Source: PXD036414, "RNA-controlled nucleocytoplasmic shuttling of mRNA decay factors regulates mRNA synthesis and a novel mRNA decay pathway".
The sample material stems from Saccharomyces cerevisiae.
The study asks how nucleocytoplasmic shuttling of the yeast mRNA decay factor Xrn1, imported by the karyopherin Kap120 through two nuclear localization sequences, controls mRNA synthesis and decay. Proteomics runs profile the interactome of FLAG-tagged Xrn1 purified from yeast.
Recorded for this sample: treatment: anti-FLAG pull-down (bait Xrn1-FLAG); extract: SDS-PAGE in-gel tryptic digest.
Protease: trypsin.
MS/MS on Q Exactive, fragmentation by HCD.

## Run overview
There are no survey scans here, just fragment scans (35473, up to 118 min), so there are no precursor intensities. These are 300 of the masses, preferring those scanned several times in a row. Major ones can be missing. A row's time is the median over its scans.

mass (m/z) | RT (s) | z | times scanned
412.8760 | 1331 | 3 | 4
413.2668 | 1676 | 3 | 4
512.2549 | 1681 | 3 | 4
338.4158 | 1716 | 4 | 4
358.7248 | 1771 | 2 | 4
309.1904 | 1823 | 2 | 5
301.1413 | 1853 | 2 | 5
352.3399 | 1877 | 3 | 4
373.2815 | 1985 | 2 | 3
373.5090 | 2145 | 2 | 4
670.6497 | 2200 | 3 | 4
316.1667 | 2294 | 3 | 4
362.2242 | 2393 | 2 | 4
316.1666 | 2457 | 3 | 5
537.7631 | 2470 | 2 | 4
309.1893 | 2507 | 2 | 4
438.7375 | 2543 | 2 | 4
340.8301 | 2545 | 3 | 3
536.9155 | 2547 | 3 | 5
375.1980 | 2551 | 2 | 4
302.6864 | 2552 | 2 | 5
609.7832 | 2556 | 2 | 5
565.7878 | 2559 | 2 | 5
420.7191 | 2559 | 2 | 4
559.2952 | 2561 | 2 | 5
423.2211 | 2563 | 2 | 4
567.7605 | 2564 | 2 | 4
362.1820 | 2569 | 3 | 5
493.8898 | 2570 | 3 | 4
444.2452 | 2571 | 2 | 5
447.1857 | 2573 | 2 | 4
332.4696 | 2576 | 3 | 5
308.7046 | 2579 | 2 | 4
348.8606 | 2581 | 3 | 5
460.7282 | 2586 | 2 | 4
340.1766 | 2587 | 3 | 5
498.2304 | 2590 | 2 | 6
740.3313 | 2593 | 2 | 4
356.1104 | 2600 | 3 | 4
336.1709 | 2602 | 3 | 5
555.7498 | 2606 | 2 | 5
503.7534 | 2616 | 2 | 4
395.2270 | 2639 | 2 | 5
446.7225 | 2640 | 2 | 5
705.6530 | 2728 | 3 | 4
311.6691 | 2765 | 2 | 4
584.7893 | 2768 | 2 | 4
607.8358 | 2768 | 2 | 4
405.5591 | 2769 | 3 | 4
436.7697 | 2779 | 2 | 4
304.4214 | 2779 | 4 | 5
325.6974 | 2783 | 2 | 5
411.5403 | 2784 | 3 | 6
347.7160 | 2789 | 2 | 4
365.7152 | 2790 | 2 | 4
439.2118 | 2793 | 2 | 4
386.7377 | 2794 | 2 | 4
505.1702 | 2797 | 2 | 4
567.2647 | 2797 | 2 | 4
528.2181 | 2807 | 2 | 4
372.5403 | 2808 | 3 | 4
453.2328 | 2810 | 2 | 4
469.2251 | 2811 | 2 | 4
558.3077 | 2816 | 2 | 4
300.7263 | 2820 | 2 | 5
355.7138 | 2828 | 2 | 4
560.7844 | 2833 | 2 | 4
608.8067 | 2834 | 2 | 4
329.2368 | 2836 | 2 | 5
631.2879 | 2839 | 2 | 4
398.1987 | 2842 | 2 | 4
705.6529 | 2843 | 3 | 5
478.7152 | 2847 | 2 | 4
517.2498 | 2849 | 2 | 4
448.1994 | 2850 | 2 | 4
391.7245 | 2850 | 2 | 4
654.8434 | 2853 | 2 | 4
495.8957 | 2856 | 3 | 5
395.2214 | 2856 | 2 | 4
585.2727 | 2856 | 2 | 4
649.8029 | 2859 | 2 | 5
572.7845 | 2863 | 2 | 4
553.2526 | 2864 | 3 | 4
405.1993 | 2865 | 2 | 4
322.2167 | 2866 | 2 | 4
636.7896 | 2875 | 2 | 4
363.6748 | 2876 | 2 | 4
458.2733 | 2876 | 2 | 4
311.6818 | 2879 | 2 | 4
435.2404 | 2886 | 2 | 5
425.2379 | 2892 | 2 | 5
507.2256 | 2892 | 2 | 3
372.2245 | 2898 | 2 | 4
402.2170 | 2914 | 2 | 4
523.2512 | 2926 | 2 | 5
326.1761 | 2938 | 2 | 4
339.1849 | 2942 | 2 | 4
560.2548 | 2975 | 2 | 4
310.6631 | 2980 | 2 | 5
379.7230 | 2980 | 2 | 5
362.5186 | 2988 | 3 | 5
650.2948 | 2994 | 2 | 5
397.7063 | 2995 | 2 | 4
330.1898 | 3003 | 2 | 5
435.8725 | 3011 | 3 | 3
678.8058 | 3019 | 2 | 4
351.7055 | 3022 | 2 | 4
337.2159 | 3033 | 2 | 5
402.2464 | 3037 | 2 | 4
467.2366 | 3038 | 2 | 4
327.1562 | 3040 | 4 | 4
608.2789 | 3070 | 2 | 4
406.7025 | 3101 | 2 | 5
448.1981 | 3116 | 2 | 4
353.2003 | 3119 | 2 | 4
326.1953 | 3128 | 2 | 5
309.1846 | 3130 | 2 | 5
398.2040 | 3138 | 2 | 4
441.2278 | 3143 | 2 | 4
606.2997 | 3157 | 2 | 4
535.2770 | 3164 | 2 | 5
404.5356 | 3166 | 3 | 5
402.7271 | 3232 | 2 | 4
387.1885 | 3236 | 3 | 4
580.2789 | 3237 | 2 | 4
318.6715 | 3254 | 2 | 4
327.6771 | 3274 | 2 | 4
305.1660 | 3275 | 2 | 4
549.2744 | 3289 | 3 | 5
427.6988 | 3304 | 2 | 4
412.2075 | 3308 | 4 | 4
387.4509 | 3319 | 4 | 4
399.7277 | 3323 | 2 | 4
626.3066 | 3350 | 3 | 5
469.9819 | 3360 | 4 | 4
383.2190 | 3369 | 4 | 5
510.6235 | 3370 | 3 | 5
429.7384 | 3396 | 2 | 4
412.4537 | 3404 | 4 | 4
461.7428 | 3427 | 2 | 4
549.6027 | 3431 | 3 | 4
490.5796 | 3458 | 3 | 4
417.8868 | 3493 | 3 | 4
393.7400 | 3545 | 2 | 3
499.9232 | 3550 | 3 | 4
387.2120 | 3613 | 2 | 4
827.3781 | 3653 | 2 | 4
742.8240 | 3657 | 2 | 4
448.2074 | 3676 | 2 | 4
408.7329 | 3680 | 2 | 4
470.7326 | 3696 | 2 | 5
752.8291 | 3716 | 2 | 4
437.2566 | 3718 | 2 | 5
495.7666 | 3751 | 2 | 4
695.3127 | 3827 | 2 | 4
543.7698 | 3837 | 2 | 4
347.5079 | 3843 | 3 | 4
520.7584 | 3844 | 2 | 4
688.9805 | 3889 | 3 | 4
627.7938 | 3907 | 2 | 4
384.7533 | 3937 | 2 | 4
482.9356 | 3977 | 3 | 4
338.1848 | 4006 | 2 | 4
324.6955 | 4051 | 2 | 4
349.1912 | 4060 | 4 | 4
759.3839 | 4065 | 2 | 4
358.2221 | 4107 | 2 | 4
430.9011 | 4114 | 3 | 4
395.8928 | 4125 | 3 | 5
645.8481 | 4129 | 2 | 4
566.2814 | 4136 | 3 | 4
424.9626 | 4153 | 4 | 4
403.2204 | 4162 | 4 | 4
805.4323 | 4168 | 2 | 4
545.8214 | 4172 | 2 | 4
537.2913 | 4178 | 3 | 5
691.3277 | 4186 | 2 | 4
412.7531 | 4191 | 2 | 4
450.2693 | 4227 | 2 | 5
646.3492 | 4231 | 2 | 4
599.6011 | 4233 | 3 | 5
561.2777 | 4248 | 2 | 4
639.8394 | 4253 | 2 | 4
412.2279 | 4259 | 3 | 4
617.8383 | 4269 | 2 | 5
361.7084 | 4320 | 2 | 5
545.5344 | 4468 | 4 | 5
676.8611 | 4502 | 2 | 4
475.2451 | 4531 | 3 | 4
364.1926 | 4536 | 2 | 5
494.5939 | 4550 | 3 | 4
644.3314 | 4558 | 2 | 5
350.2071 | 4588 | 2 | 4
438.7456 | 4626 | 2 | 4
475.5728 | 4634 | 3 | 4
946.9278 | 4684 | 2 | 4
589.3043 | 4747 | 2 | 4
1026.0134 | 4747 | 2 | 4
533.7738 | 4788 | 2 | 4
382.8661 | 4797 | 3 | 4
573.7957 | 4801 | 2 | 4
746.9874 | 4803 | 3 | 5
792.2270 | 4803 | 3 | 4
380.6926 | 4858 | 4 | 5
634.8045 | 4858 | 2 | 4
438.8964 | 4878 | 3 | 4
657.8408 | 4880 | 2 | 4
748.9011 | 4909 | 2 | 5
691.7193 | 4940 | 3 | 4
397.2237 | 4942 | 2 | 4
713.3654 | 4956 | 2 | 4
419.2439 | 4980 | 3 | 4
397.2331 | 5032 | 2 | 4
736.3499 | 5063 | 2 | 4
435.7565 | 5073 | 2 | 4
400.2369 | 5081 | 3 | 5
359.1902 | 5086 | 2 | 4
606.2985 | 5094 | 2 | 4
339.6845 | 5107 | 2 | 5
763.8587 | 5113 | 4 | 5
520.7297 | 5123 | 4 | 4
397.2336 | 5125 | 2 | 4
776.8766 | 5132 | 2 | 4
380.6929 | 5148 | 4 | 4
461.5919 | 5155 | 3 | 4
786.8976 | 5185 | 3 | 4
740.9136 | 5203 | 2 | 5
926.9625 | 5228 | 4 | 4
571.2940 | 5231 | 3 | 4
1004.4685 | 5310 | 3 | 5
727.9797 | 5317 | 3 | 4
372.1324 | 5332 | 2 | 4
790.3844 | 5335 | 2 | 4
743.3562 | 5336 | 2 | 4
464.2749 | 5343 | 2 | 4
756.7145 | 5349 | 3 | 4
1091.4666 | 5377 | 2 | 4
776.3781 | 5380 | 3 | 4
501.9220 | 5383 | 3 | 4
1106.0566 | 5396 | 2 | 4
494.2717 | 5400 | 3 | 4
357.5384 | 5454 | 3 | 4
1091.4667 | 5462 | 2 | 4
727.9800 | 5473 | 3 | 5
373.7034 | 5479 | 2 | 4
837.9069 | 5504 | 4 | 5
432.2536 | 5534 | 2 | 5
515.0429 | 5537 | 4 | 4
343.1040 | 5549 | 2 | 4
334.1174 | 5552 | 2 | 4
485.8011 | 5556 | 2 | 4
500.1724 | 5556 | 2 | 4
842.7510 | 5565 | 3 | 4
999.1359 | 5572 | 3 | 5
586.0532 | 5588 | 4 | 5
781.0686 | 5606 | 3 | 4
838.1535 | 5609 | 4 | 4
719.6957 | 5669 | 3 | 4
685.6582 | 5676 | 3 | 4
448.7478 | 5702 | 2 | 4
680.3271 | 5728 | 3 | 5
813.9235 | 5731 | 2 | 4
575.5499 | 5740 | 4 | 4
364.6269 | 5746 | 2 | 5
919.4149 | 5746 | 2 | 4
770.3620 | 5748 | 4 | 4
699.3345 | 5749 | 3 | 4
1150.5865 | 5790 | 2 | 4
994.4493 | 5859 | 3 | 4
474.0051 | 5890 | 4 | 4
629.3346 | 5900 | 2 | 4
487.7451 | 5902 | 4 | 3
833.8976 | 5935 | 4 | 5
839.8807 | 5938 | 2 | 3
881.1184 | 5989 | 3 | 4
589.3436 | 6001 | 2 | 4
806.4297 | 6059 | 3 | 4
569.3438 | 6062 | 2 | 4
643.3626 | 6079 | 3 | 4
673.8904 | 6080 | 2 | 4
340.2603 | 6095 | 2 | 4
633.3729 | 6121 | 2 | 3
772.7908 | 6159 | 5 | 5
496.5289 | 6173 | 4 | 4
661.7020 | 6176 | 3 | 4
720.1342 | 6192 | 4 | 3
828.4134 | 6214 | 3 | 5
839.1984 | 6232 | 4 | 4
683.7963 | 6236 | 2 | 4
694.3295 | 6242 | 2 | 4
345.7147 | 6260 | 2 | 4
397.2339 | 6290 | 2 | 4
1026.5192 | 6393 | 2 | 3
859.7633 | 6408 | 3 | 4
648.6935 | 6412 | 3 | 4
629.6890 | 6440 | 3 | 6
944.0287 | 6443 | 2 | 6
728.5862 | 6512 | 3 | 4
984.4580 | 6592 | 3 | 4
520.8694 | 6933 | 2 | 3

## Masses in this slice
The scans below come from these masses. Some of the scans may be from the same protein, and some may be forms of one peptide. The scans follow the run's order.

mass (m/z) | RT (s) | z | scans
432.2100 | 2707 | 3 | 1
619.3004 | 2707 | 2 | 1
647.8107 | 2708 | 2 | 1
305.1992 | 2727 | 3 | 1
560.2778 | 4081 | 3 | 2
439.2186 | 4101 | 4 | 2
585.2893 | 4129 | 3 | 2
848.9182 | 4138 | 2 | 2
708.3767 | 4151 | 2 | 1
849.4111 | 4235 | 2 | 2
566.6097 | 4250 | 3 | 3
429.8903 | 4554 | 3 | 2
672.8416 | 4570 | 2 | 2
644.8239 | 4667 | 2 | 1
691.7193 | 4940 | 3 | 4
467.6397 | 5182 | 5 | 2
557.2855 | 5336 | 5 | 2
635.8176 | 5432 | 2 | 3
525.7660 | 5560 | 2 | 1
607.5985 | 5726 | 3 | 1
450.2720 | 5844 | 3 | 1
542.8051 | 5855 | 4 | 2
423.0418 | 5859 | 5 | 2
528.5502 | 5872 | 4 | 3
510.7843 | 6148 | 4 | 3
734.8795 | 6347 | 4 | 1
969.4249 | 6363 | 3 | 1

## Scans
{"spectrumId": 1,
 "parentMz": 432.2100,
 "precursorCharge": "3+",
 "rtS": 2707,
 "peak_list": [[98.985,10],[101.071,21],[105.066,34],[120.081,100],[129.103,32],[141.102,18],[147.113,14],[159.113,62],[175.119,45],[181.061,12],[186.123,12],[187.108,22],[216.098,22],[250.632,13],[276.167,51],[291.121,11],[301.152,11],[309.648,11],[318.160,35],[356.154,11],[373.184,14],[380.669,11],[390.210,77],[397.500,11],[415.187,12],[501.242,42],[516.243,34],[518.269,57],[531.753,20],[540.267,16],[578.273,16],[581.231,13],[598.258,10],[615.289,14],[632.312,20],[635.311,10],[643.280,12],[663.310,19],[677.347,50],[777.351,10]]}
Identified fragments:
- 175.12: y1 +R
- 276.17: y2 +T
- 390.21: y3 +N
- 518.27: y4 +Q
- 632.31: y5 +N
- 540.27: y8^2+ +K[+57.0215]DF
- 216.10: b2 +SQ
- 516.24: b4 +K[+57.0215]D
- 663.31: b5 +F
- 777.35: b6 +N
- 373.18: y3-17
- 501.24: y4-17
- 250.63: y4-18^2+
- 615.29: y5-17
- 531.75: y8-17^2+
- 380.67: b6-17^2+
- 635.31: a5
- 301.15: int. K[+57.0215]D
- 101.07: imm Q
- 120.08: imm F
Rank 1: SQK[+57.0215]DFNQNTR (low, 45%); else SQKD[+57.0215]FNQNTR (very low, 30%); else none of these (very low, 25%)

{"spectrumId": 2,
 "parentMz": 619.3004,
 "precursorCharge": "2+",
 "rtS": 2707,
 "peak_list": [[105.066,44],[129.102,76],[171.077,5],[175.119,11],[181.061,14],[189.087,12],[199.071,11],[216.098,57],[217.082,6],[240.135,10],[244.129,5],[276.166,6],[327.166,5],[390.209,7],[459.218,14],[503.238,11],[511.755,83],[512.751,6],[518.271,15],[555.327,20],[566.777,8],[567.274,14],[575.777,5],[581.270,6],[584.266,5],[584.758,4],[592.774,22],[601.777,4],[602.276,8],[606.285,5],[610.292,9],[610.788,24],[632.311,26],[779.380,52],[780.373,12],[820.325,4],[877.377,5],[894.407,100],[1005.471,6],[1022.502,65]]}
Identified fragments:
- 175.12: y1 +R
- 276.17: y2 +T
- 390.21: y3 +N
- 518.27: y4 +Q
- 632.31: y5 +N
- 779.38: y6 +F
- 894.41: y7 +D
- 1022.50: y8 +K
- 511.76: y8^2+
- 216.10: b2 +SQ
- 459.22: b4 +KD
- 606.29: b5 +F
- 877.38: y7-17
- 1005.47: y8-17
- 503.24: y8-17^2+
- 566.78: y9-18^2+
- 567.27: y9-17^2+
- 199.07: b2-17
- 327.17: b3-17
- 610.29: parent-18^2+
- 610.79: parent-17^2+
- 244.13: int. KD
Rank 1: SQKDFNQNTR (very high, 99%)

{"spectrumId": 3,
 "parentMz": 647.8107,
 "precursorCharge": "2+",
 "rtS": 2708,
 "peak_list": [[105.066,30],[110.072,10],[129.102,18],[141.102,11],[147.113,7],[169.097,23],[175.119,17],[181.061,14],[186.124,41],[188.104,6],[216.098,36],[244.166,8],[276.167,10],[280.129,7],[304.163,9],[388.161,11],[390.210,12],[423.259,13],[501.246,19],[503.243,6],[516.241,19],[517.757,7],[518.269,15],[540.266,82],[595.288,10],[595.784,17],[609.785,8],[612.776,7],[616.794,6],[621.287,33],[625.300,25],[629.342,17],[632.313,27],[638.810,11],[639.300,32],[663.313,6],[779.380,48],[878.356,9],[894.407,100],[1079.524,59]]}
Against scan 2, the neutral mass is about 57.02 Da heavier. Recurring here: scan 2's b2, y1, y2, y3, y4, y5, y6 and y7. Shifted by that mass, divided by the ion's charge: that scan's b4 to 516.24, b5 to 663.31, y8 to 1079.52, y8^2+ to 540.27.
Identified fragments:
- 175.12: y1 +R
- 276.17: y2 +T
- 390.21: y3 +N
- 518.27: y4 +Q
- 632.31: y5 +N
- 779.38: y6 +F
- 894.41: y7 +D
- 1079.52: y8 +K[+57.0215]
- 540.27: y8^2+
- 216.10: b2 +SQ
- 516.24: b4 +K[+57.0215]D
- 663.31: b5 +F
- 501.25: y4-17
- 595.29: y9-18^2+
- 595.78: y9-17^2+
- 188.10: a2
- 638.81: parent-18^2+
- 639.30: parent-17^2+
Rank 1: SQK[+57.0215]DFNQNTR (high, 90%)

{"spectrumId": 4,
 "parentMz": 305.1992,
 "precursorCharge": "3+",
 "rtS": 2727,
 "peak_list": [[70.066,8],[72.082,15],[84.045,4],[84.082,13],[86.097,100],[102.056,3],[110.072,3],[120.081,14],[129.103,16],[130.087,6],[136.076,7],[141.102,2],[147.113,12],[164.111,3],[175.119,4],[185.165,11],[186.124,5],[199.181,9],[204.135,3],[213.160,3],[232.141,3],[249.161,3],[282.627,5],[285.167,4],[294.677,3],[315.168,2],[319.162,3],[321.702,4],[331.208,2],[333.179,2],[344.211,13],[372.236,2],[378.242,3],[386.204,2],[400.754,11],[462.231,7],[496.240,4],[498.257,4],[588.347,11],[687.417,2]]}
Identified fragments:
- 147.11: y1 +K
- 588.35: y4 +K[+57.0215]QQ
- 294.68: y4^2+
- 687.42: y5 +V
- 344.21: y5^2+
- 400.75: y6^2+ +L
- 129.10: y1-18
- 130.09: y1-17
- 386.20: y3-17
- 199.18: a2
- 185.17: int. LV-28
- 213.16: int. LV
- 72.08: imm V
- 84.05: imm Q-17
- 84.08: imm K-17
- 86.10: imm L/I
Rank 1: LLVK[+57.0215]QQK (moderate, 75%); else none of these (very low, 25%)

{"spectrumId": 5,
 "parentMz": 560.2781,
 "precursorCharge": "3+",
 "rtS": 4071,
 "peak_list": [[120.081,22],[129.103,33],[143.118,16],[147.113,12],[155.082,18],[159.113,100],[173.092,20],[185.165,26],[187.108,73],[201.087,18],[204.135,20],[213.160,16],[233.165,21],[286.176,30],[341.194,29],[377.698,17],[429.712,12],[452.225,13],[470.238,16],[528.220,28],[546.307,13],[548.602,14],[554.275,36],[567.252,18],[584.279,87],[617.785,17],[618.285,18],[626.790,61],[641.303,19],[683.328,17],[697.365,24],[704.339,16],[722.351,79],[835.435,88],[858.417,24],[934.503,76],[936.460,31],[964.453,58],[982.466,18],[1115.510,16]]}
Identified fragments:
- 147.11: y1 +K
- 204.14: y2 +G
- 341.19: y3 +H
- 470.24: y4 +E
- 584.28: y5 +N
- 697.37: y6 +I
- 1115.51: y10
- 626.79: y11^2+ +H
- 683.33: y12^2+ +L
- 201.09: b2 +EA
- 982.47: b9
- 129.10: y1-18
- 187.11: y2-17
- 452.23: y4-18
- 567.25: y5-17
- 617.79: y11-18^2+
- 546.31: b5-18
- 964.45: b9-18
- 173.09: a2
- 286.18: a3
- 554.28: parent-18^3+
- 618.29: y11-18^2+ M+1
Rank 1: EALLHTD[-18.0106]GYINEHGK (low, 60%); else EALLHT[-18.0106]DGYINEHGK (very low, 25%); else none of these (very low, 15%)

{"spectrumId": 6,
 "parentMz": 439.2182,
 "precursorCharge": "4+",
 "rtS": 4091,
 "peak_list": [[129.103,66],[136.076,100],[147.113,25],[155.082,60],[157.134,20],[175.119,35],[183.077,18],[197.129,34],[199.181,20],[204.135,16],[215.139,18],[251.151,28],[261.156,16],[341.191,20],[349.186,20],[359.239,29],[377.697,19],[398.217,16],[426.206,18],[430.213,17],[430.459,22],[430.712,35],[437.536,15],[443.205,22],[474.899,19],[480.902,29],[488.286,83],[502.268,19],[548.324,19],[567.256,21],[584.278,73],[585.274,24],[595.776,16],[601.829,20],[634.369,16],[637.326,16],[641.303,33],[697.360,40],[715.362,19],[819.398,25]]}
Identified fragments: none
Rank 1: no confident match

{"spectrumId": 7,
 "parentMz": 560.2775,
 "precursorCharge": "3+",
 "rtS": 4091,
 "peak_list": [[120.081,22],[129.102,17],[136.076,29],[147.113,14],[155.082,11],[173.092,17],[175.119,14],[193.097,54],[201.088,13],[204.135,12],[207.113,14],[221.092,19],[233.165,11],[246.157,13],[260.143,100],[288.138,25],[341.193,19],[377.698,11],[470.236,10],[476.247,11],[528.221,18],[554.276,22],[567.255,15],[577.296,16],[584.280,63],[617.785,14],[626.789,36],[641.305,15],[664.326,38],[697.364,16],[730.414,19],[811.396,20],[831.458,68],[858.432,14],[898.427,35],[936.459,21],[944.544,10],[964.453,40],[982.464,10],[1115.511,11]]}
Identified fragments:
- 147.11: y1 +K
- 204.14: y2 +G
- 341.19: y3 +H
- 470.24: y4 +E
- 584.28: y5 +N
- 697.36: y6 +I
- 1115.51: y10
- 626.79: y11^2+ +H
- 201.09: b2 +EA
- 982.46: b9
- 129.10: y1-18
- 567.26: y5-17
- 617.79: y11-18^2+
- 964.45: b9-18
- 173.09: a2
- 554.28: parent-18^3+
- 136.08: imm Y
Rank 1: EALLHTD[-18.0106]GYINEHGK (low, 60%); else EALLHT[-18.0106]DGYINEHGK (very low, 25%)

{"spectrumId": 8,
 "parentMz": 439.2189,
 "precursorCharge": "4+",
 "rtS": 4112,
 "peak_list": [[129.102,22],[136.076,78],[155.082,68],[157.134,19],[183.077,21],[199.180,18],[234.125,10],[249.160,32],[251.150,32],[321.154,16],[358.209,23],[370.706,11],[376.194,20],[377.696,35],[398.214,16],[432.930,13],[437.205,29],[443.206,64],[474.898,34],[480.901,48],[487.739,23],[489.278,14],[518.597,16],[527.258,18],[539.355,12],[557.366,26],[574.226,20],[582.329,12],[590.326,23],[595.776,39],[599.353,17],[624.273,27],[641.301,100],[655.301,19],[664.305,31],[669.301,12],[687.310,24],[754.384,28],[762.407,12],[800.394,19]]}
Identified fragments:
- 398.21: y3 +H[+57.0215]GK
- 527.26: y4 +E
- 641.30: y5 +N
- 321.15: y5^2+
- 754.38: y6 +I
- 377.70: y6^2+
- 487.74: y8^2+ +GY
- 595.78: y10^2+ +TD
- 664.31: y11^2+ +H
- 443.21: y11^3+
- 480.90: y12^3+ +L
- 518.60: y13^3+ +L
- 129.10: y1-18
- 624.27: y5-17
- 655.30: y11-18^2+
- 183.08: b2-18
- 251.15: int. LH
- 136.08: imm Y
Rank 1: EALLHTDGYINEH[+57.0215]GK (moderate, 70%); else none of these (very low, 30%)

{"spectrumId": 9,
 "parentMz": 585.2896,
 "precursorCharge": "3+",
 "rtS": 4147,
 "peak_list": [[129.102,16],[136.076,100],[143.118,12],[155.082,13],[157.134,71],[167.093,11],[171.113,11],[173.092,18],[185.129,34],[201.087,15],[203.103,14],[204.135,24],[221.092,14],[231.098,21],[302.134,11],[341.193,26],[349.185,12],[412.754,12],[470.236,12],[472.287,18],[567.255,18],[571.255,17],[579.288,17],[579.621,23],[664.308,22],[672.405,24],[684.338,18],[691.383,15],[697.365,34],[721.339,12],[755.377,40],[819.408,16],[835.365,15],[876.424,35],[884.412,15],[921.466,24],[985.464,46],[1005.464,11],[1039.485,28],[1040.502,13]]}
Identified fragments:
- 204.14: y2 +GK
- 341.19: y3 +H
- 470.24: y4 +E
- 697.37: y6 +IN
- 349.19: y6^2+
- 664.31: y11^2+
- 201.09: b2 +EA
- 129.10: y1-18
- 567.26: y5-17
- 819.41: b7-18
- 876.42: b8-18
- 1039.49: b9-18
- 173.09: a2
- 579.29: parent-18^3+
- 157.13: int. AL-28
- 185.13: int. AL
- 221.09: int. GY
- 136.08: imm Y
- 579.62: parent-18^3+ M+1
Rank 1: EALLHTD[+57.0215]GYINEHGK (low, 40%); else EALLH[+57.0215]TDGYINEHGK (very low, 30%); else none of these (very low, 30%)

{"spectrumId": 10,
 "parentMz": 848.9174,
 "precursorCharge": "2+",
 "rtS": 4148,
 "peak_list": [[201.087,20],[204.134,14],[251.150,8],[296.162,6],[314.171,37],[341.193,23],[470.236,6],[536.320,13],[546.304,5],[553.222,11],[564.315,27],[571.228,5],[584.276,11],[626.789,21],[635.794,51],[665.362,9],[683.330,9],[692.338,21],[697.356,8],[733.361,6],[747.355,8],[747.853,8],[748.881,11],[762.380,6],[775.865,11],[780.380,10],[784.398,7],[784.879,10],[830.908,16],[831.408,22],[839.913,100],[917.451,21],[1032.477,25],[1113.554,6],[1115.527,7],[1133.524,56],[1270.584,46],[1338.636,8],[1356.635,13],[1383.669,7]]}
Identified fragments:
- 204.13: y2 +GK
- 341.19: y3 +H
- 470.24: y4 +E
- 584.28: y5 +N
- 697.36: y6 +I
- 917.45: y8 +GY
- 1032.48: y9 +D
- 1133.52: y10 +T
- 1270.58: y11 +H
- 635.79: y11^2+
- 1383.67: y12 +L
- 692.34: y12^2+
- 748.88: y13^2+ +L
- 784.40: y14^2+ +A
- 201.09: b2 +EA
- 314.17: b3 +L
- 564.32: b5 +LH
- 665.36: b6 +T
- 1113.55: b10
- 1356.64: b12 +NE
- 747.36: b13^2+ +H
- 775.87: b14^2+ +G
- 626.79: y11-18^2+
- 683.33: y12-18^2+
- 296.16: b3-18
- 546.30: b5-18
- 762.38: b7-18
- 1338.64: b12-18
- 536.32: a5
- 839.91: parent-18^2+
- 251.15: int. LH
- 747.85: b13^2+ M+1
Rank 1: EALLHTDGYINEHGK (very high, 99%)

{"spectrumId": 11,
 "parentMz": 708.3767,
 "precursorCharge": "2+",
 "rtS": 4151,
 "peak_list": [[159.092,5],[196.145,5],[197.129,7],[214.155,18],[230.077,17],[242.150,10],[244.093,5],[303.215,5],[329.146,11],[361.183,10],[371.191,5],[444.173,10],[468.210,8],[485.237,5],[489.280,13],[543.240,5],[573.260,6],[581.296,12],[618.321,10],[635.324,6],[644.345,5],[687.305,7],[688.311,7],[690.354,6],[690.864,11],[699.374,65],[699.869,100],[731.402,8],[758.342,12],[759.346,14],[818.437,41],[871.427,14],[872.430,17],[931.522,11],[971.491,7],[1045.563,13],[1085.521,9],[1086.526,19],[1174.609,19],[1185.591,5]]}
Identified fragments:
- 303.22: y2 +RK
- 489.28: y4 +GE
- 618.32: y5 +E
- 731.40: y6 +L
- 818.44: y7 +S
- 931.52: y8 +I
- 1045.56: y9 +N
- 1174.61: y10 +E
- 644.35: y11^2+ +L
- 242.15: b2 +QL
- 371.19: b3 +E
- 485.24: b4 +N
- 635.32: b11^2+
- 468.21: b4-17
- 581.30: b5-17
- 214.16: a2
- 699.37: parent-18^2+
- 699.87: parent-17^2+
- 244.09: int. EN
Rank 1: QLENISLEGERK (very high, 99%)

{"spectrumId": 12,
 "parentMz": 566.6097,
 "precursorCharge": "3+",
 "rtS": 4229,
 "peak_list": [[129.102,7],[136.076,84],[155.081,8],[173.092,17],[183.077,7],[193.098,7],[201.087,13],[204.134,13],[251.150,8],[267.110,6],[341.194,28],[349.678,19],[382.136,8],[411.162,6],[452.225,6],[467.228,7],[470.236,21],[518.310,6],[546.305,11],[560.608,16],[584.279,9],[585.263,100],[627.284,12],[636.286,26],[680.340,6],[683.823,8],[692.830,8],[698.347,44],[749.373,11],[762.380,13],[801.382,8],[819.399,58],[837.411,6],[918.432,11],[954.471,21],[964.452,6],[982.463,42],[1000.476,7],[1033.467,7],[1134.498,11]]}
Against scan 10, the neutral mass is about 0.99 Da heavier. Recurring here: that scan's b2, y2, y3 and y4. Moved by the same mass: scan 10's y5 to 585.26, y6 to 698.35, y8 to 918.43, y9 to 1033.47, y10 to 1134.50.
Identified fragments:
- 204.13: y2 +GK
- 341.19: y3 +H
- 470.24: y4 +E
- 585.26: y5 +N[+0.9840]
- 698.35: y6 +I
- 349.68: y6^2+
- 918.43: y8 +GY
- 1033.47: y9 +D
- 1134.50: y10 +T
- 636.29: y11^2+ +H
- 692.83: y12^2+ +L
- 749.37: y13^2+ +L
- 201.09: b2 +EA
- 837.41: b8
- 1000.48: b9 +Y
- 129.10: y1-18
- 452.23: y4-18
- 680.34: y6-18
- 627.28: y11-18^2+
- 683.82: y12-18^2+
- 183.08: b2-18
- 546.31: b5-18
- 762.38: b7-18
- 819.40: b8-18
- 982.46: b9-18
- 173.09: a2
- 560.61: parent-18^3+
- 251.15: int. LH
- 267.11: int. EH
- 382.14: int. N[+0.9840]EH
- 411.16: int. HTDG
- 467.23: int. LHTD
- 136.08: imm Y
Rank 1: EALLHTDGYIN[+0.9840]EHGK (very high, 98%)

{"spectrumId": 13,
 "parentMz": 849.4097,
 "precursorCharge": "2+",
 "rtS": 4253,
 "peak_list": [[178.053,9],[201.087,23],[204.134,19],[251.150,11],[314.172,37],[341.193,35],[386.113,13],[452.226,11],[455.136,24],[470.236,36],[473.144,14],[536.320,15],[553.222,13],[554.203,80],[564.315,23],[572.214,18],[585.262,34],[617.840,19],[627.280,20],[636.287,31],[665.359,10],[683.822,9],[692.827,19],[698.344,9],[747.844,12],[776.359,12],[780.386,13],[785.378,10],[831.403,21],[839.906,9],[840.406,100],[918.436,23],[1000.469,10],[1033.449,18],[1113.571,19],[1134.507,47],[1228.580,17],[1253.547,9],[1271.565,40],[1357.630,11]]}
Same neutral mass as scan 12, at another charge and at about the same time. Recurring here: scan 12's y4, y5, y6, y8, y9, y10, y11^2+ and y12^2+.
Identified fragments:
- 204.13: y2 +GK
- 341.19: y3 +H
- 470.24: y4 +E
- 585.26: y5 +N[+0.9840]
- 698.34: y6 +I
- 918.44: y8 +GY
- 1033.45: y9 +D
- 1134.51: y10 +T
- 1271.57: y11 +H
- 636.29: y11^2+
- 692.83: y12^2+ +L
- 201.09: b2 +EA
- 314.17: b3 +L
- 564.32: b5 +LH
- 665.36: b6 +T
- 780.39: b7 +D
- 1000.47: b9 +GY
- 1113.57: b10 +I
- 1228.58: b11 +N[+0.9840]
- 1357.63: b12 +E
- 747.84: b13^2+ +H
- 776.36: b14^2+ +G
- 452.23: y4-18
- 1253.55: y11-18
- 627.28: y11-18^2+
- 683.82: y12-18^2+
- 536.32: a5
- 840.41: parent-18^2+
- 251.15: int. LH
Rank 1: EALLHTDGYIN[+0.9840]EHGK (very high, 99%)

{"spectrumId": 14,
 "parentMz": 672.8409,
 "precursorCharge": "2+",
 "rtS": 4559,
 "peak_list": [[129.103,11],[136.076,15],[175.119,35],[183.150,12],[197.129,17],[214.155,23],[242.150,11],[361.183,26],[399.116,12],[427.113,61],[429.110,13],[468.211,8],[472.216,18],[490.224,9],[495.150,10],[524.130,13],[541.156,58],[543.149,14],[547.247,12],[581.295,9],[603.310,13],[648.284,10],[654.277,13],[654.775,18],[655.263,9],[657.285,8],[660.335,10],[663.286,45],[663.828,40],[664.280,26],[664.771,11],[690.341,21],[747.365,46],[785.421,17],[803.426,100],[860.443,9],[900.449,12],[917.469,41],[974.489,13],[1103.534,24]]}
Identified fragments:
- 175.12: y1 +R
- 361.18: y3 +GE
- 547.25: y4 +E[+57.0215]
- 660.34: y5 +L
- 747.37: y6 +S
- 860.44: y7 +I
- 974.49: y8 +N
- 1103.53: y9 +E
- 242.15: b2 +QL
- 468.21: b4-17
- 581.30: b5-17
- 214.16: a2
Rank 1: QLENISLE[+57.0215]GER (low, 45%); else QLE[+57.0215]NISLEGER (very low, 20%); else none of these (very low, 35%)

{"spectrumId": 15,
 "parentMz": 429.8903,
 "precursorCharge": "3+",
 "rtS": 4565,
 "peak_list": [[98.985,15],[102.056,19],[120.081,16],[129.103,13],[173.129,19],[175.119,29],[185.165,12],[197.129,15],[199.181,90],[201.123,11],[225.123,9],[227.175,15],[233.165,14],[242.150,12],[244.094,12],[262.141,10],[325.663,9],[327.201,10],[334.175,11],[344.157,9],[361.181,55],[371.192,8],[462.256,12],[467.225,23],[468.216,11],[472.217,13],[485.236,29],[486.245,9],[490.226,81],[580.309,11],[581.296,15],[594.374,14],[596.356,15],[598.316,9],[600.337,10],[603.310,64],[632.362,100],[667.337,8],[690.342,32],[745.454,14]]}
Against scan 11, this peptide measures about 128.09 Da lighter. Shared peaks include that scan's b2, b3 and b4. Moved by the same mass: scan 11's y2 to 175.12 (y1 here), y4 to 361.18 (y3 here), y5 to 490.23 (y4 here), y6 to 603.31 (y5 here), y7 to 690.34 (y6 here).
Identified fragments:
- 175.12: y1 +R
- 361.18: y3 +GE
- 490.23: y4 +E
- 603.31: y5 +L
- 690.34: y6 +S
- 242.15: b2 +QL
- 371.19: b3 +E
- 485.24: b4 +N
- 598.32: b5 +I
- 344.16: y3-17
- 472.22: y4-18
- 225.12: b2-17
- 467.23: b4-18
- 581.30: b5-17
- 667.34: b6-18
- 173.13: int. IS-28
- 201.12: int. IS
- 244.09: int. EN
- 102.06: imm E
Rank 1: QLENISLEGER (very high, 99%)

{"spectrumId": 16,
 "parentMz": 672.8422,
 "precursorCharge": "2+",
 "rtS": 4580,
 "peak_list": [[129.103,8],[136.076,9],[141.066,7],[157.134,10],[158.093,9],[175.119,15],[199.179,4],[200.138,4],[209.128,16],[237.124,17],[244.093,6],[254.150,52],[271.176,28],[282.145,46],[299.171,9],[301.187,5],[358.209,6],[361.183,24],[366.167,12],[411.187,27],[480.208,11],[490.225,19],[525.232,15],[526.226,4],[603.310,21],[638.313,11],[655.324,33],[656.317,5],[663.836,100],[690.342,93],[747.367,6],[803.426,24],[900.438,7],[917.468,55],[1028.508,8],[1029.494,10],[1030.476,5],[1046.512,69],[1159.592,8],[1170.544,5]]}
Identified fragments:
- 175.12: y1 +R
- 361.18: y3 +GE
- 490.23: y4 +E
- 603.31: y5 +L
- 690.34: y6 +S
- 803.43: y7 +I
- 917.47: y8 +N
- 1046.51: y9 +E
- 1159.59: y10 +L
- 299.17: b2 +[+57.0215]-QL
- 900.44: y8-17
- 1028.51: y9-18
- 1029.49: y9-17
- 282.15: b2-17
- 411.19: b3-17
- 525.23: b4-17
- 638.31: b5-17
- 158.09: a1
- 271.18: a2
- 663.84: parent-18^2+
- 244.09: int. EN
Rank 1: [+57.0215]-QLENISLEGER (very low, 30%); else none of these (moderate, 70%)

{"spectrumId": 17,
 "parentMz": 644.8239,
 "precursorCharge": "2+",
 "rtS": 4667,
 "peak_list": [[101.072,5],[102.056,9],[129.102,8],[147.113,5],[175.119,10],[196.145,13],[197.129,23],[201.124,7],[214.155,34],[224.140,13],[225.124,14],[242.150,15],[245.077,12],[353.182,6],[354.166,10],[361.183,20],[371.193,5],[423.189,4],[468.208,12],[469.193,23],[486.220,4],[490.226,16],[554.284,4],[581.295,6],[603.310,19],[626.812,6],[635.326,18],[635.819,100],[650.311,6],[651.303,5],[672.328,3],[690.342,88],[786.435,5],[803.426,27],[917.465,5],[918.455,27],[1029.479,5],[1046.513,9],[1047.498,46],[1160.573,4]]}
Compared with scan 15, this peptide measures about 0.98 Da heavier. The peaks in common include scan 15's b2, b3, y1, y3, y4, y5 and y6. Moved by the same mass: that scan's b4 to 486.22.
Identified fragments:
- 175.12: y1 +R
- 361.18: y3 +GE
- 490.23: y4 +E
- 603.31: y5 +L
- 690.34: y6 +S
- 803.43: y7 +I
- 918.46: y8 +N[+0.9840]
- 1047.50: y9 +E
- 1160.57: y10 +L
- 242.15: b2 +QL
- 371.19: b3 +E
- 486.22: b4 +N[+0.9840]
- 672.33: y6-18
- 1029.48: y9-18
- 224.14: b2-18
- 225.12: b2-17
- 353.18: b3-18
- 354.17: b3-17
- 468.21: b4-18
- 469.19: b4-17
- 581.30: b5-18
- 101.07: a1
- 214.16: a2
- 635.82: parent-18^2+
- 201.12: int. IS
- 245.08: int. EN[+0.9840]
- 102.06: imm E
Rank 1: QLEN[+0.9840]ISLEGER (very high, 99%)

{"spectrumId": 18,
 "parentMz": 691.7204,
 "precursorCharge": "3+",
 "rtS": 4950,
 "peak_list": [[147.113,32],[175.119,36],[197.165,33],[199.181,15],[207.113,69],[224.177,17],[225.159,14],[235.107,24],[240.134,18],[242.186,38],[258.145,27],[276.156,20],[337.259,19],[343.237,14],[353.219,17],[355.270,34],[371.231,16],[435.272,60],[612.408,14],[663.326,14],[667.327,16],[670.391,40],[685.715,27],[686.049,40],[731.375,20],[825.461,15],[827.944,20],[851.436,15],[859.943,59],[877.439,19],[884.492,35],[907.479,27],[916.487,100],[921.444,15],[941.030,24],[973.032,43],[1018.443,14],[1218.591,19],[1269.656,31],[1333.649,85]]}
Identified fragments:
- 147.11: y1 +K
- 276.16: y2 +E
- 921.44: y7
- 1333.65: y10 +PW[+15.9949]L
- 667.33: y10^2+
- 731.38: y11^2+ +K
- 859.94: y14^2+ +GSI
- 916.49: y15^2+ +I
- 973.03: y16^2+ +L
- 242.19: b2 +KL
- 355.27: b3 +I
- 612.41: b6 +GSI
- 258.15: y2-18
- 1218.59: y9-18
- 1269.66: y10-64
- 827.94: y14-64^2+
- 851.44: y14-17^2+
- 884.49: y15-64^2+
- 907.48: y15-18^2+
- 941.03: y16-64^2+
- 224.18: b2-18
- 225.16: b2-17
- 337.26: b3-18
- 670.39: parent-64^3+
- 685.72: parent-18^3+
- 686.05: parent-17^3+
- 371.23: int. LIGS
Rank 1: KLIGSIKPW[+15.9949]LM[+15.9949]EQLQEK (moderate, 70%); else none of these (very low, 30%)

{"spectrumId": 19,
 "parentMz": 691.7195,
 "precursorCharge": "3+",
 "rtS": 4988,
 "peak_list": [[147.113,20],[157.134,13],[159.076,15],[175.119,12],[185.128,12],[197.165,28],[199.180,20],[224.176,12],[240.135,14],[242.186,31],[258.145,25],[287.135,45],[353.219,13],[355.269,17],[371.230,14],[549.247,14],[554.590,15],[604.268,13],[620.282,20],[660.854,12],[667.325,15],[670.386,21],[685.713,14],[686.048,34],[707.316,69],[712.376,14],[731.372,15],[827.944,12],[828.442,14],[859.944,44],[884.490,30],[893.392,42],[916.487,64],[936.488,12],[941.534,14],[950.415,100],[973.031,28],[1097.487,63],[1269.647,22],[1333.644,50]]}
Identified fragments:
- 147.11: y1 +K
- 1333.64: y10
- 667.33: y10^2+
- 731.37: y11^2+ +K
- 859.94: y14^2+ +GSI
- 916.49: y15^2+ +I
- 973.03: y16^2+ +L
- 242.19: b2 +KL
- 355.27: b3 +I
- 258.15: y2-18
- 1269.65: y10-64
- 827.94: y14-64^2+
- 884.49: y15-64^2+
- 224.18: b2-18
- 670.39: parent-64^3+
- 685.71: parent-18^3+
- 686.05: parent-17^3+
- 371.23: int. LIGS
- 828.44: y14-64^2+ M+1
Rank 1: KLIGSIKPW[+15.9949]LM[+15.9949]EQLQEK (low, 40%); else none of these (low, 60%)

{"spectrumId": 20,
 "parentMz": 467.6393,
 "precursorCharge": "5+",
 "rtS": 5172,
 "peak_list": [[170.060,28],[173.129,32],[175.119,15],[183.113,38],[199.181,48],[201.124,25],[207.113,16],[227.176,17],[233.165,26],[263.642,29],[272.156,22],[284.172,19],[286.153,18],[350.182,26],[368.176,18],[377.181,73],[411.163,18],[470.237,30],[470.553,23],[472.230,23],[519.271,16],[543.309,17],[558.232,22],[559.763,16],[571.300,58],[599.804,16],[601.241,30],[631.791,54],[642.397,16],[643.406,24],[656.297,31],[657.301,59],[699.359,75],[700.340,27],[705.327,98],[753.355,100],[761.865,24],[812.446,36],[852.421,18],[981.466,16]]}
Identified fragments:
- 284.17: y2 +HK
- 207.11: y3^2+ +E
- 470.24: y4 +G
- 656.30: y6 +GE
- 753.36: y7 +P
- 377.18: y7^2+
- 852.42: y8 +V
- 981.47: y9 +E
- 559.76: y10^2+ +H
- 631.79: y12^2+ +SG
- 705.33: y13^2+ +F
- 470.55: y13^3+
- 761.87: y14^2+ +I
- 472.23: b3 +WRE
- 571.30: b4 +V
- 286.15: b4^2+
- 699.36: b5 +Q
- 350.18: b5^2+
- 812.45: b6 +I
- 368.18: y7-18^2+
- 543.31: a4
- 199.18: int. II-28
- 227.18: int. II
- 411.16: int. SGHE
Rank 1: WREVQIIFSGHEVPGEGEHK (very high, 99%)

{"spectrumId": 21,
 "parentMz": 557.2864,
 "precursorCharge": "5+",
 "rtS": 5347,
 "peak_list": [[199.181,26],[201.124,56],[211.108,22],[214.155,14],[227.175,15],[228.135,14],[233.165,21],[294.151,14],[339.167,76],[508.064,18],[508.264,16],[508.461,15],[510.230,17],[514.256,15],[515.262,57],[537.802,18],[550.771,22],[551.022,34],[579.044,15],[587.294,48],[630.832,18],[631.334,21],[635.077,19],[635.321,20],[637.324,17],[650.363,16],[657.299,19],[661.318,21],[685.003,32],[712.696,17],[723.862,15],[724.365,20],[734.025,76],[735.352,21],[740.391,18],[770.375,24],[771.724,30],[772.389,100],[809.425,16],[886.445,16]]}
Identified fragments:
- 537.80: y8^2+
- 630.83: y10^2+ +GE
- 723.86: y12^2+ +GE
- 772.39: y13^2+ +P
- 515.26: y13^3+
- 886.45: y15^2+ +EV
- 685.00: y18^3+ +SGH
- 734.03: y19^3+ +F
- 771.72: y20^3+ +I
- 740.39: y13-64^2+
- 211.11: b2-18
- 339.17: b3-18
- 201.12: a2
- 199.18: int. II-28
- 227.18: int. II
- 228.14: int. VQ
- 631.33: y10^2+ M+1
- 724.37: y12^2+ M+1
Rank 1: EVQIIFSGHEVPGEGEHKIM[+15.9949]NFIR (high, 90%)

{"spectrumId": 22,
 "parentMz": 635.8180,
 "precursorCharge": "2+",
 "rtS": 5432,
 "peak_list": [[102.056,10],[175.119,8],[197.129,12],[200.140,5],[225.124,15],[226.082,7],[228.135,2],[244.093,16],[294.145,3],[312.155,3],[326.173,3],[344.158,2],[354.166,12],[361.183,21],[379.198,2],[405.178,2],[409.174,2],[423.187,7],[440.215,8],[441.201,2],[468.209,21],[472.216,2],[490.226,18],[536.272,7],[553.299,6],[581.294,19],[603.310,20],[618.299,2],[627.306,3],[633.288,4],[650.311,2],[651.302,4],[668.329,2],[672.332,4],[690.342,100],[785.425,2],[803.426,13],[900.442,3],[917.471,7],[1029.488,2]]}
Relative to scan 15, the neutral mass is about 17.03 Da lighter. Recurring here: scan 15's y1, y3, y4, y5 and y6. Shifted by that mass: scan 15's b2 to 225.12, b3 to 354.17, b4 to 468.21, b5 to 581.29.
Identified fragments:
- 175.12: y1 +R
- 361.18: y3 +GE
- 490.23: y4 +E
- 603.31: y5 +L
- 690.34: y6 +S
- 803.43: y7 +I
- 917.47: y8 +N
- 225.12: b2 +[-17.0265]-QL
- 354.17: b3 +E
- 468.21: b4 +N
- 581.29: b5 +I
- 668.33: b6 +S
- 344.16: y3-17
- 472.22: y4-18
- 672.33: y6-18
- 900.44: y8-17
- 1029.49: y9-17
- 650.31: b6-18
- 651.30: b6-17
- 197.13: a2
- 326.17: a3
- 440.22: a4
- 553.30: a5
- 627.31: parent-17^2+
- 200.14: int. NI-28
- 226.08: int. EN-18
- 228.14: int. NI
- 244.09: int. EN
- 102.06: imm E
Rank 1: [-17.0265]-QLENISLEGER (very high, 99%)

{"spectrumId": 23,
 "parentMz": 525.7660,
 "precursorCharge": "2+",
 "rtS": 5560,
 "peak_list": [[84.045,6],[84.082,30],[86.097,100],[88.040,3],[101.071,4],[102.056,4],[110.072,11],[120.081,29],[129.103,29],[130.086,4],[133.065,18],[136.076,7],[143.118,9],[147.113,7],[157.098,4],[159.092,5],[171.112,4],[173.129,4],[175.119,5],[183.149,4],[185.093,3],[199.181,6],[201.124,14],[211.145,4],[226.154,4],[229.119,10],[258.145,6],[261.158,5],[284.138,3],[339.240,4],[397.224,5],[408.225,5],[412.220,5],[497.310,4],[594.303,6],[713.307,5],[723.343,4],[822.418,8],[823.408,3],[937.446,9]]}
Identified fragments:
- 147.11: y1 +K
- 261.16: y2 +N
- 408.23: y3 +F
- 594.30: y4 +W
- 723.34: y5 +E
- 822.42: y6 +V
- 937.45: y7 +D
- 229.12: b2 +ID
- 129.10: y1-18
- 130.09: y1-17
- 201.12: a2
- 84.05: imm E-18
- 84.08: imm K-17
- 86.10: imm L/I
- 88.04: imm D
- 102.06: imm E
- 120.08: imm F
- 159.09: imm W
Rank 1: IDVEWFNK (very high, 99%)

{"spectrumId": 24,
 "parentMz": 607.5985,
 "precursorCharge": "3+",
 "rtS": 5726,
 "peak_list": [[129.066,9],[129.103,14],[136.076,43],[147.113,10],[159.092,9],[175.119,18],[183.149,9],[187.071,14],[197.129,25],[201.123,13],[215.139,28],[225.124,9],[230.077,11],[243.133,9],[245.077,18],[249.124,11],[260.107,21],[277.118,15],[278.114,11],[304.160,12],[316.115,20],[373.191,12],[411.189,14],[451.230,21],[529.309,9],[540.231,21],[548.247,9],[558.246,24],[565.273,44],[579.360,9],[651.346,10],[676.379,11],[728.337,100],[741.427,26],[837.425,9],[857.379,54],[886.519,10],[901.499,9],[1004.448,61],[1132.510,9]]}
Identified fragments:
- 175.12: y1 +R
- 304.16: y2 +E
- 451.23: y3 +F
- 565.27: y4 +N
- 728.34: y5 +Y
- 857.38: y6 +E
- 1004.45: y7 +F
- 1132.51: y8 +Q
- 243.13: b2 +EI
- 558.25: b5 +ADE
- 548.25: y4-17
- 225.12: b2-18
- 411.19: b4-18
- 540.23: b5-18
- 215.14: a2
- 187.07: int. AD
- 245.08: int. DE
- 249.12: int. FE-28
- 260.11: int. MQ
- 277.12: int. FE
- 278.11: int. YN
- 316.12: int. ADE
- 136.08: imm Y
Rank 1: EIADEMQFEYNFER (very high, 99%)

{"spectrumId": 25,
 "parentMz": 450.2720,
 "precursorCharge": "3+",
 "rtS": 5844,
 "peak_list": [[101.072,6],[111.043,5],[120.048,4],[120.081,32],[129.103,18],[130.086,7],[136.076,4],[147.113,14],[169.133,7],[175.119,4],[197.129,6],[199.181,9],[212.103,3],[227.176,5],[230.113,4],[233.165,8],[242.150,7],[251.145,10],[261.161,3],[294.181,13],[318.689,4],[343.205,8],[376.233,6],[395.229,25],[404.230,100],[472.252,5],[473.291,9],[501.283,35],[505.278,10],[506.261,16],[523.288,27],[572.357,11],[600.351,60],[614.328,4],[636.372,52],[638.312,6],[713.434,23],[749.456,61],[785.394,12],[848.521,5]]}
Identified fragments:
- 147.11: y1 +K
- 294.18: y2 +F
- 395.23: y3 +T
- 523.29: y4 +Q
- 636.37: y5 +L
- 318.69: y5^2+
- 749.46: y6 +L
- 848.52: y7 +V
- 473.29: y8^2+ +P
- 404.23: b4
- 501.28: b5 +P
- 251.15: b5^2+
- 600.35: b6 +V
- 713.43: b7 +L
- 129.10: y1-18
- 130.09: y1-17
- 505.28: y4-18
- 506.26: y4-17
- 376.23: a4
- 572.36: a6
- 169.13: int. PV-28
- 197.13: int. PV
- 199.18: int. LL-28
- 212.10: int. QT-18
- 227.18: int. LL
- 230.11: int. QT
- 242.15: int. LQ
- 101.07: imm Q
- 120.08: imm F
Rank 1: KGAFPVLLQTFK (very high, 99%)

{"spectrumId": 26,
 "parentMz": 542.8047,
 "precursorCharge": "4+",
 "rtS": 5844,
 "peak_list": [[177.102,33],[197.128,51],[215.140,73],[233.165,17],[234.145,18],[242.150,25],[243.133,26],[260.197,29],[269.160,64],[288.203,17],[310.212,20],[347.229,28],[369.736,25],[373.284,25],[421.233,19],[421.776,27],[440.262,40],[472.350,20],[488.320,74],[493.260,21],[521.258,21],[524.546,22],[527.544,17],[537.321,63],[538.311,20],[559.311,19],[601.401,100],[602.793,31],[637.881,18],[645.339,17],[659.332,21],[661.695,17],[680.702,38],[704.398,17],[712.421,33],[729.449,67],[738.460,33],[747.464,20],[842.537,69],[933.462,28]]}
Identified fragments:
- 288.20: y2 +LR
- 488.32: y4 +SL
- 601.40: y5 +L
- 738.46: y6 +H
- 369.74: y6^2+
- 637.88: y10^2+
- 661.70: y16^3+
- 521.26: b8^2+
- 602.79: b9^2+ +Y
- 659.33: b10^2+ +L
Rank 1: K[+57.0215]SLEHQNFYLLHLSLLR (very low, 35%); else KSLEH[+57.0215]QNFYLLHLSLLR (very low, 25%); else KSLE[+57.0215]HQNFYLLHLSLLR (very low, 5%); else [+57.0215]-KSLEHQNFYLLHLSLLR (very low, 5%); else none of these (very low, 30%)

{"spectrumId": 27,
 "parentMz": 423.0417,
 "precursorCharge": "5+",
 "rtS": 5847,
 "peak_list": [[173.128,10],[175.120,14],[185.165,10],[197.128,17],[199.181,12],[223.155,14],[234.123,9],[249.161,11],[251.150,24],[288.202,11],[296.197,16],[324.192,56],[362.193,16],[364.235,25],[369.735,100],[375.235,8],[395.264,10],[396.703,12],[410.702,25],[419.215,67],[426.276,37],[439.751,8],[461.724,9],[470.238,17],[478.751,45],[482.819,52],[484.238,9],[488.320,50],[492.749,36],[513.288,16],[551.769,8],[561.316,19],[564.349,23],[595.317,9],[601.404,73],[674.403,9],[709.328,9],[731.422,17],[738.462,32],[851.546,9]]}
Identified fragments:
- 175.12: y1 +R
- 288.20: y2 +L
- 488.32: y4 +SL
- 601.40: y5 +L
- 738.46: y6 +H
- 369.74: y6^2+
- 851.55: y7 +L
- 426.28: y7^2+
- 482.82: y8^2+ +L
- 564.35: y9^2+ +Y
- 595.32: b5
- 362.19: b6^2+ +Q
- 419.22: b7^2+ +N
- 492.75: b8^2+ +F
- 410.70: b7-17^2+
- 484.24: b8-17^2+
- 223.16: int. LH-28
- 251.15: int. LH
- 364.24: int. LLH
Rank 1: KSLEHQNFYLLHLSLLR (very high, 99%)

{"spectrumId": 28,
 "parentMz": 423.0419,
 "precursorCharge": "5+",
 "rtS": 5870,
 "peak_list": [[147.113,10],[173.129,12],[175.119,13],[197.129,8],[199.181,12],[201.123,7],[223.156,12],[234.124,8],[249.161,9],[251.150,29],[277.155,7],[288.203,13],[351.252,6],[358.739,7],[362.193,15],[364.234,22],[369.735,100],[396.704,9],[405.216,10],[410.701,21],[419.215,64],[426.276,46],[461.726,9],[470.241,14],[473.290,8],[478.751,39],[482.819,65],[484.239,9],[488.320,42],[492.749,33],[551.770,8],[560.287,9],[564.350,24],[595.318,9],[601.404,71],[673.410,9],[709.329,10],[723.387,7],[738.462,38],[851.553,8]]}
Same precursor as scan 27 and at about the same time. Shared peaks include scan 27's y4, y5, y6, y6^2+, y7, y7^2+, y8^2+ and y9^2+.
Identified fragments:
- 175.12: y1 +R
- 288.20: y2 +L
- 488.32: y4 +SL
- 601.40: y5 +L
- 738.46: y6 +H
- 369.74: y6^2+
- 851.55: y7 +L
- 426.28: y7^2+
- 482.82: y8^2+ +L
- 564.35: y9^2+ +Y
- 595.32: b5
- 362.19: b6^2+ +Q
- 419.22: b7^2+ +N
- 492.75: b8^2+ +F
- 410.70: b7-17^2+
- 484.24: b8-17^2+
- 173.13: int. SL-28
- 201.12: int. SL
- 223.16: int. LH-28
- 249.16: int. YL-28
- 251.15: int. LH
- 277.16: int. YL
- 364.23: int. LLH
Rank 1: KSLEHQNFYLLHLSLLR (very high, 99%)

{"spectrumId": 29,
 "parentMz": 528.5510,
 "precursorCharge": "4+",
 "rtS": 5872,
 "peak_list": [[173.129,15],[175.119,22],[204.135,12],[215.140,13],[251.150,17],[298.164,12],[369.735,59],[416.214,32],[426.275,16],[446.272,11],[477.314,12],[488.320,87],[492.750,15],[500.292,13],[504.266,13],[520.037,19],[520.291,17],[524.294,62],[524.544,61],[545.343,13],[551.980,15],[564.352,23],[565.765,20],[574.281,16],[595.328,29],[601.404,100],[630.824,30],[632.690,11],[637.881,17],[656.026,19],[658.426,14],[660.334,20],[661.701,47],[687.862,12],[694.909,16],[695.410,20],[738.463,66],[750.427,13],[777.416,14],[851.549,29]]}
Same neutral mass as scan 28, in a different charge state and at about the same time. Shared peaks include scan 28's y1, y4, y5, y6, y6^2+, y7, y7^2+ and y9^2+.
Identified fragments:
- 175.12: y1 +R
- 488.32: y4 +SLL
- 601.40: y5 +L
- 738.46: y6 +H
- 369.74: y6^2+
- 851.55: y7 +L
- 426.28: y7^2+
- 564.35: y9^2+ +YL
- 637.88: y10^2+ +F
- 694.91: y11^2+ +N
- 551.98: y13^3+ +HQ
- 632.69: y15^3+ +LE
- 661.70: y16^3+ +S
- 595.33: b5
- 298.16: b5^2+
- 492.75: b8^2+ +QNF
- 574.28: b9^2+ +Y
- 630.82: b10^2+ +L
- 504.27: b12^3+ +LH
- 750.43: y12-17^2+
- 565.77: b9-17^2+
- 524.29: parent-17^4+
- 251.15: int. LH
- 524.54: parent-17^4+ M+1
- 695.41: y11^2+ M+1
Rank 1: KSLEHQNFYLLHLSLLR (very high, 99%)

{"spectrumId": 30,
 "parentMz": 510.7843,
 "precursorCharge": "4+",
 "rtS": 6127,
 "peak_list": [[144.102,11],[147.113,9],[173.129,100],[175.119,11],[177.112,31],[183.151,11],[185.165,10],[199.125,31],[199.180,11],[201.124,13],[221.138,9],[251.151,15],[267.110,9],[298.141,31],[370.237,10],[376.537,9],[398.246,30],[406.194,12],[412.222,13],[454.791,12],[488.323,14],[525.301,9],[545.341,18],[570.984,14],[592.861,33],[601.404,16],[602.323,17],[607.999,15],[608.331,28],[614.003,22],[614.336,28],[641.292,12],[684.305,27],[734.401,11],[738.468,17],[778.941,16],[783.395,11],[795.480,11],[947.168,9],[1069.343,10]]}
Relative to scan 27, the neutral mass is about 71.06 Da lighter. The peaks in common include scan 27's y1, y4 and y5.
Identified fragments:
- 175.12: y1 +R
- 488.32: y4 +SLL
- 601.40: y5 +L
- 795.48: y6 +H[+57.0215]
- 398.25: y6^2+
- 454.79: y7^2+ +L
- 592.86: y9^2+ +YL
- 525.30: y12^3+ +QNF
- 570.98: y13^3+ +H
- 614.00: y14^3+ +E
- 201.12: b2 +SL
- 298.14: b5^2+ +EHQ
- 778.94: y12-17^2+
- 173.13: a2
- 267.11: int. EH
- 614.34: y14^3+ M+1
Rank 1: SLEHQNFYLLH[+57.0215]LSLLR (high, 90%)

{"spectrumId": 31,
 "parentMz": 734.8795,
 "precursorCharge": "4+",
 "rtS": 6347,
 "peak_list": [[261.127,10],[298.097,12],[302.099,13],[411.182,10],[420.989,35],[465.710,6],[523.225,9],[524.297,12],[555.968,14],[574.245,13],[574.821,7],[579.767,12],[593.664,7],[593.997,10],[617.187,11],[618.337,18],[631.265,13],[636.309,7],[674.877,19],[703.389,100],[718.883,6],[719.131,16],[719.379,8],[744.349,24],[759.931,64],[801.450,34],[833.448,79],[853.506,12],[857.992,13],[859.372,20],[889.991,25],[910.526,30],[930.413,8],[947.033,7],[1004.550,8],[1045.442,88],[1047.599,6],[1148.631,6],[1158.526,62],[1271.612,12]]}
Identified fragments:
- 853.51: y7
- 910.53: y8 +G
- 524.30: y9^2+ +H
- 1148.63: y10 +T
- 574.82: y10^2+
- 618.34: y11^2+ +S
- 674.88: y12^2+ +L
- 703.39: y13^2+ +G
- 759.93: y14^2+ +L
- 833.45: y15^2+ +M[+15.9949]
- 555.97: y15^3+
- 889.99: y16^2+ +I
- 593.66: y16^3+
- 298.10: b2 +HC[+57.0215]
- 411.18: b3 +I
- 574.25: b4 +Y
- 631.27: b5 +G
- 744.35: b6 +L
- 859.37: b7 +D
- 930.41: b8 +A
- 465.71: b8^2+
- 1045.44: b9 +D
- 523.23: b9^2+
- 1158.53: b10 +L
- 579.77: b10^2+
- 1271.61: b11 +I
- 636.31: b11^2+
- 801.45: y15-64^2+
- 857.99: y16-64^2+
- 718.88: parent-64^4+
- 261.13: int. IM[+15.9949]
- 302.10: int. DAD
- 594.00: y16^3+ M+1
- 719.13: parent-64^4+ M+1
- 719.38: parent-64^4+ M+2
Rank 1: HC[+57.0215]IYGLDADLIM[+15.9949]LGLSTHGPHFALLR (very high, 99%)

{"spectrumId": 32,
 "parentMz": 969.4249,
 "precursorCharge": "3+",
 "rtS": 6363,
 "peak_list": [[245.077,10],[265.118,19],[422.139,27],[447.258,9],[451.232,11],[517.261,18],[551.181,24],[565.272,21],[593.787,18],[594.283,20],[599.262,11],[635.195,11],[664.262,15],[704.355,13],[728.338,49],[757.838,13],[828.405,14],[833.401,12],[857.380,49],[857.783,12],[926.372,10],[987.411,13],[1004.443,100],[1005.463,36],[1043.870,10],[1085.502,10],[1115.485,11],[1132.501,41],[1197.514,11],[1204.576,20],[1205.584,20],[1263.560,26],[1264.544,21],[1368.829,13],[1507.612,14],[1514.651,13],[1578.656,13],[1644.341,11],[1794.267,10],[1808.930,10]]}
Compared with scan 24, the neutral mass is about 1085.48 Da heavier. Shared peaks include that scan's y3, y4, y5, y6, y7 and y8.
Identified fragments:
- 451.23: y3 +FER
- 565.27: y4 +N
- 728.34: y5 +Y
- 857.38: y6 +E
- 1004.44: y7 +F
- 1132.50: y8 +Q
- 1263.56: y9 +M
- 1507.61: y11 +DE
- 1578.66: y12 +A
- 1514.65: b12
- 757.84: b12^2+
- 987.41: y7-17
- 1115.49: y8-17
- 422.14: b3-18
- 551.18: b4-18
- 664.26: b5-18
- 1197.51: b9-18
- 599.26: b9-18^2+
- 265.12: a2
- 245.08: int. DE
Rank 1: EYM[+15.9949]ELEFKEIADEMQFEYNFER (high, 90%)

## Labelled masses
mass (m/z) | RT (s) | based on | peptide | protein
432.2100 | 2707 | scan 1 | SQK[+57.0215]DFNQNTR (only a guess) | XRN1, if the peptide is right
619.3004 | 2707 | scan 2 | SQKDFNQNTR | XRN1
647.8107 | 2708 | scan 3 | SQK[+57.0215]DFNQNTR | XRN1
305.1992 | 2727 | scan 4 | LLVK[+57.0215]QQK (uncertain) | XRN1, if the peptide is right
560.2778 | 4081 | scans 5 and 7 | EALLHTD[-18.0106]GYINEHGK (site uncertain) | XRN1
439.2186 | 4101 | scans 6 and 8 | EALLHTDGYINEH[+57.0215]GK (uncertain) | XRN1, if the peptide is right
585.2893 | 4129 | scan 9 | EALLHTD[+57.0215]GYINEHGK (only a guess) | XRN1, if the peptide is right
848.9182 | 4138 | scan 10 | EALLHTDGYINEHGK | XRN1
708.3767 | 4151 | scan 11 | QLENISLEGERK | XRN1
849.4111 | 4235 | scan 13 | EALLHTDGYIN[+0.9840]EHGK | XRN1
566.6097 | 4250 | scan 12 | EALLHTDGYIN[+0.9840]EHGK | XRN1
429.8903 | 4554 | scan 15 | QLENISLEGER | XRN1
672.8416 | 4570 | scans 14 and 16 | QLENISLE[+57.0215]GER (only a guess) | XRN1, if the peptide is right
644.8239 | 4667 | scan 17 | QLEN[+0.9840]ISLEGER | XRN1
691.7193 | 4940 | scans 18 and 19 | KLIGSIKPW[+15.9949]LM[+15.9949]EQLQEK (uncertain) | XRN1, if the peptide is right
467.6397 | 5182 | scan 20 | WREVQIIFSGHEVPGEGEHK | XRN1
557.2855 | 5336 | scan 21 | EVQIIFSGHEVPGEGEHKIM[+15.9949]NFIR | XRN1
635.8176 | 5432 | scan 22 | [-17.0265]-QLENISLEGER | XRN1
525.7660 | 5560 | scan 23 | IDVEWFNK | XRN1
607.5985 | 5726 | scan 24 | EIADEMQFEYNFER | XRN1
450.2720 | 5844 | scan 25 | KGAFPVLLQTFK | XRN1
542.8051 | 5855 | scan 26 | K[+57.0215]SLEHQNFYLLHLSLLR (only a guess) | XRN1, if the peptide is right
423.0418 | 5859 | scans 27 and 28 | KSLEHQNFYLLHLSLLR | XRN1
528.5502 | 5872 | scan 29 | KSLEHQNFYLLHLSLLR | XRN1
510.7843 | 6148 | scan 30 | SLEHQNFYLLH[+57.0215]LSLLR | XRN1
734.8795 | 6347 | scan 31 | HC[+57.0215]IYGLDADLIM[+15.9949]LGLSTHGPHFALLR | XRN1
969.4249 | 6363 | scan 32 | EYM[+15.9949]ELEFKEIADEMQFEYNFER | XRN1

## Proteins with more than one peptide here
- Scans 2, 3, 5, 7, 10, 11, 12, 13, 15, 17, 20, 21, 22, 23, 24, 25, 27, 28, 29, 30, 31 and 32: 13 peptides of 5'-3' exoribonuclease 1 (XRN1, P22147). These scans cover residues 161-186, 190-225, 238-276, 303-329 and 355-374 of its 1528 residues. Scans 1, 4, 8, 9, 14, 16, 18, 19 and 26 may belong here too.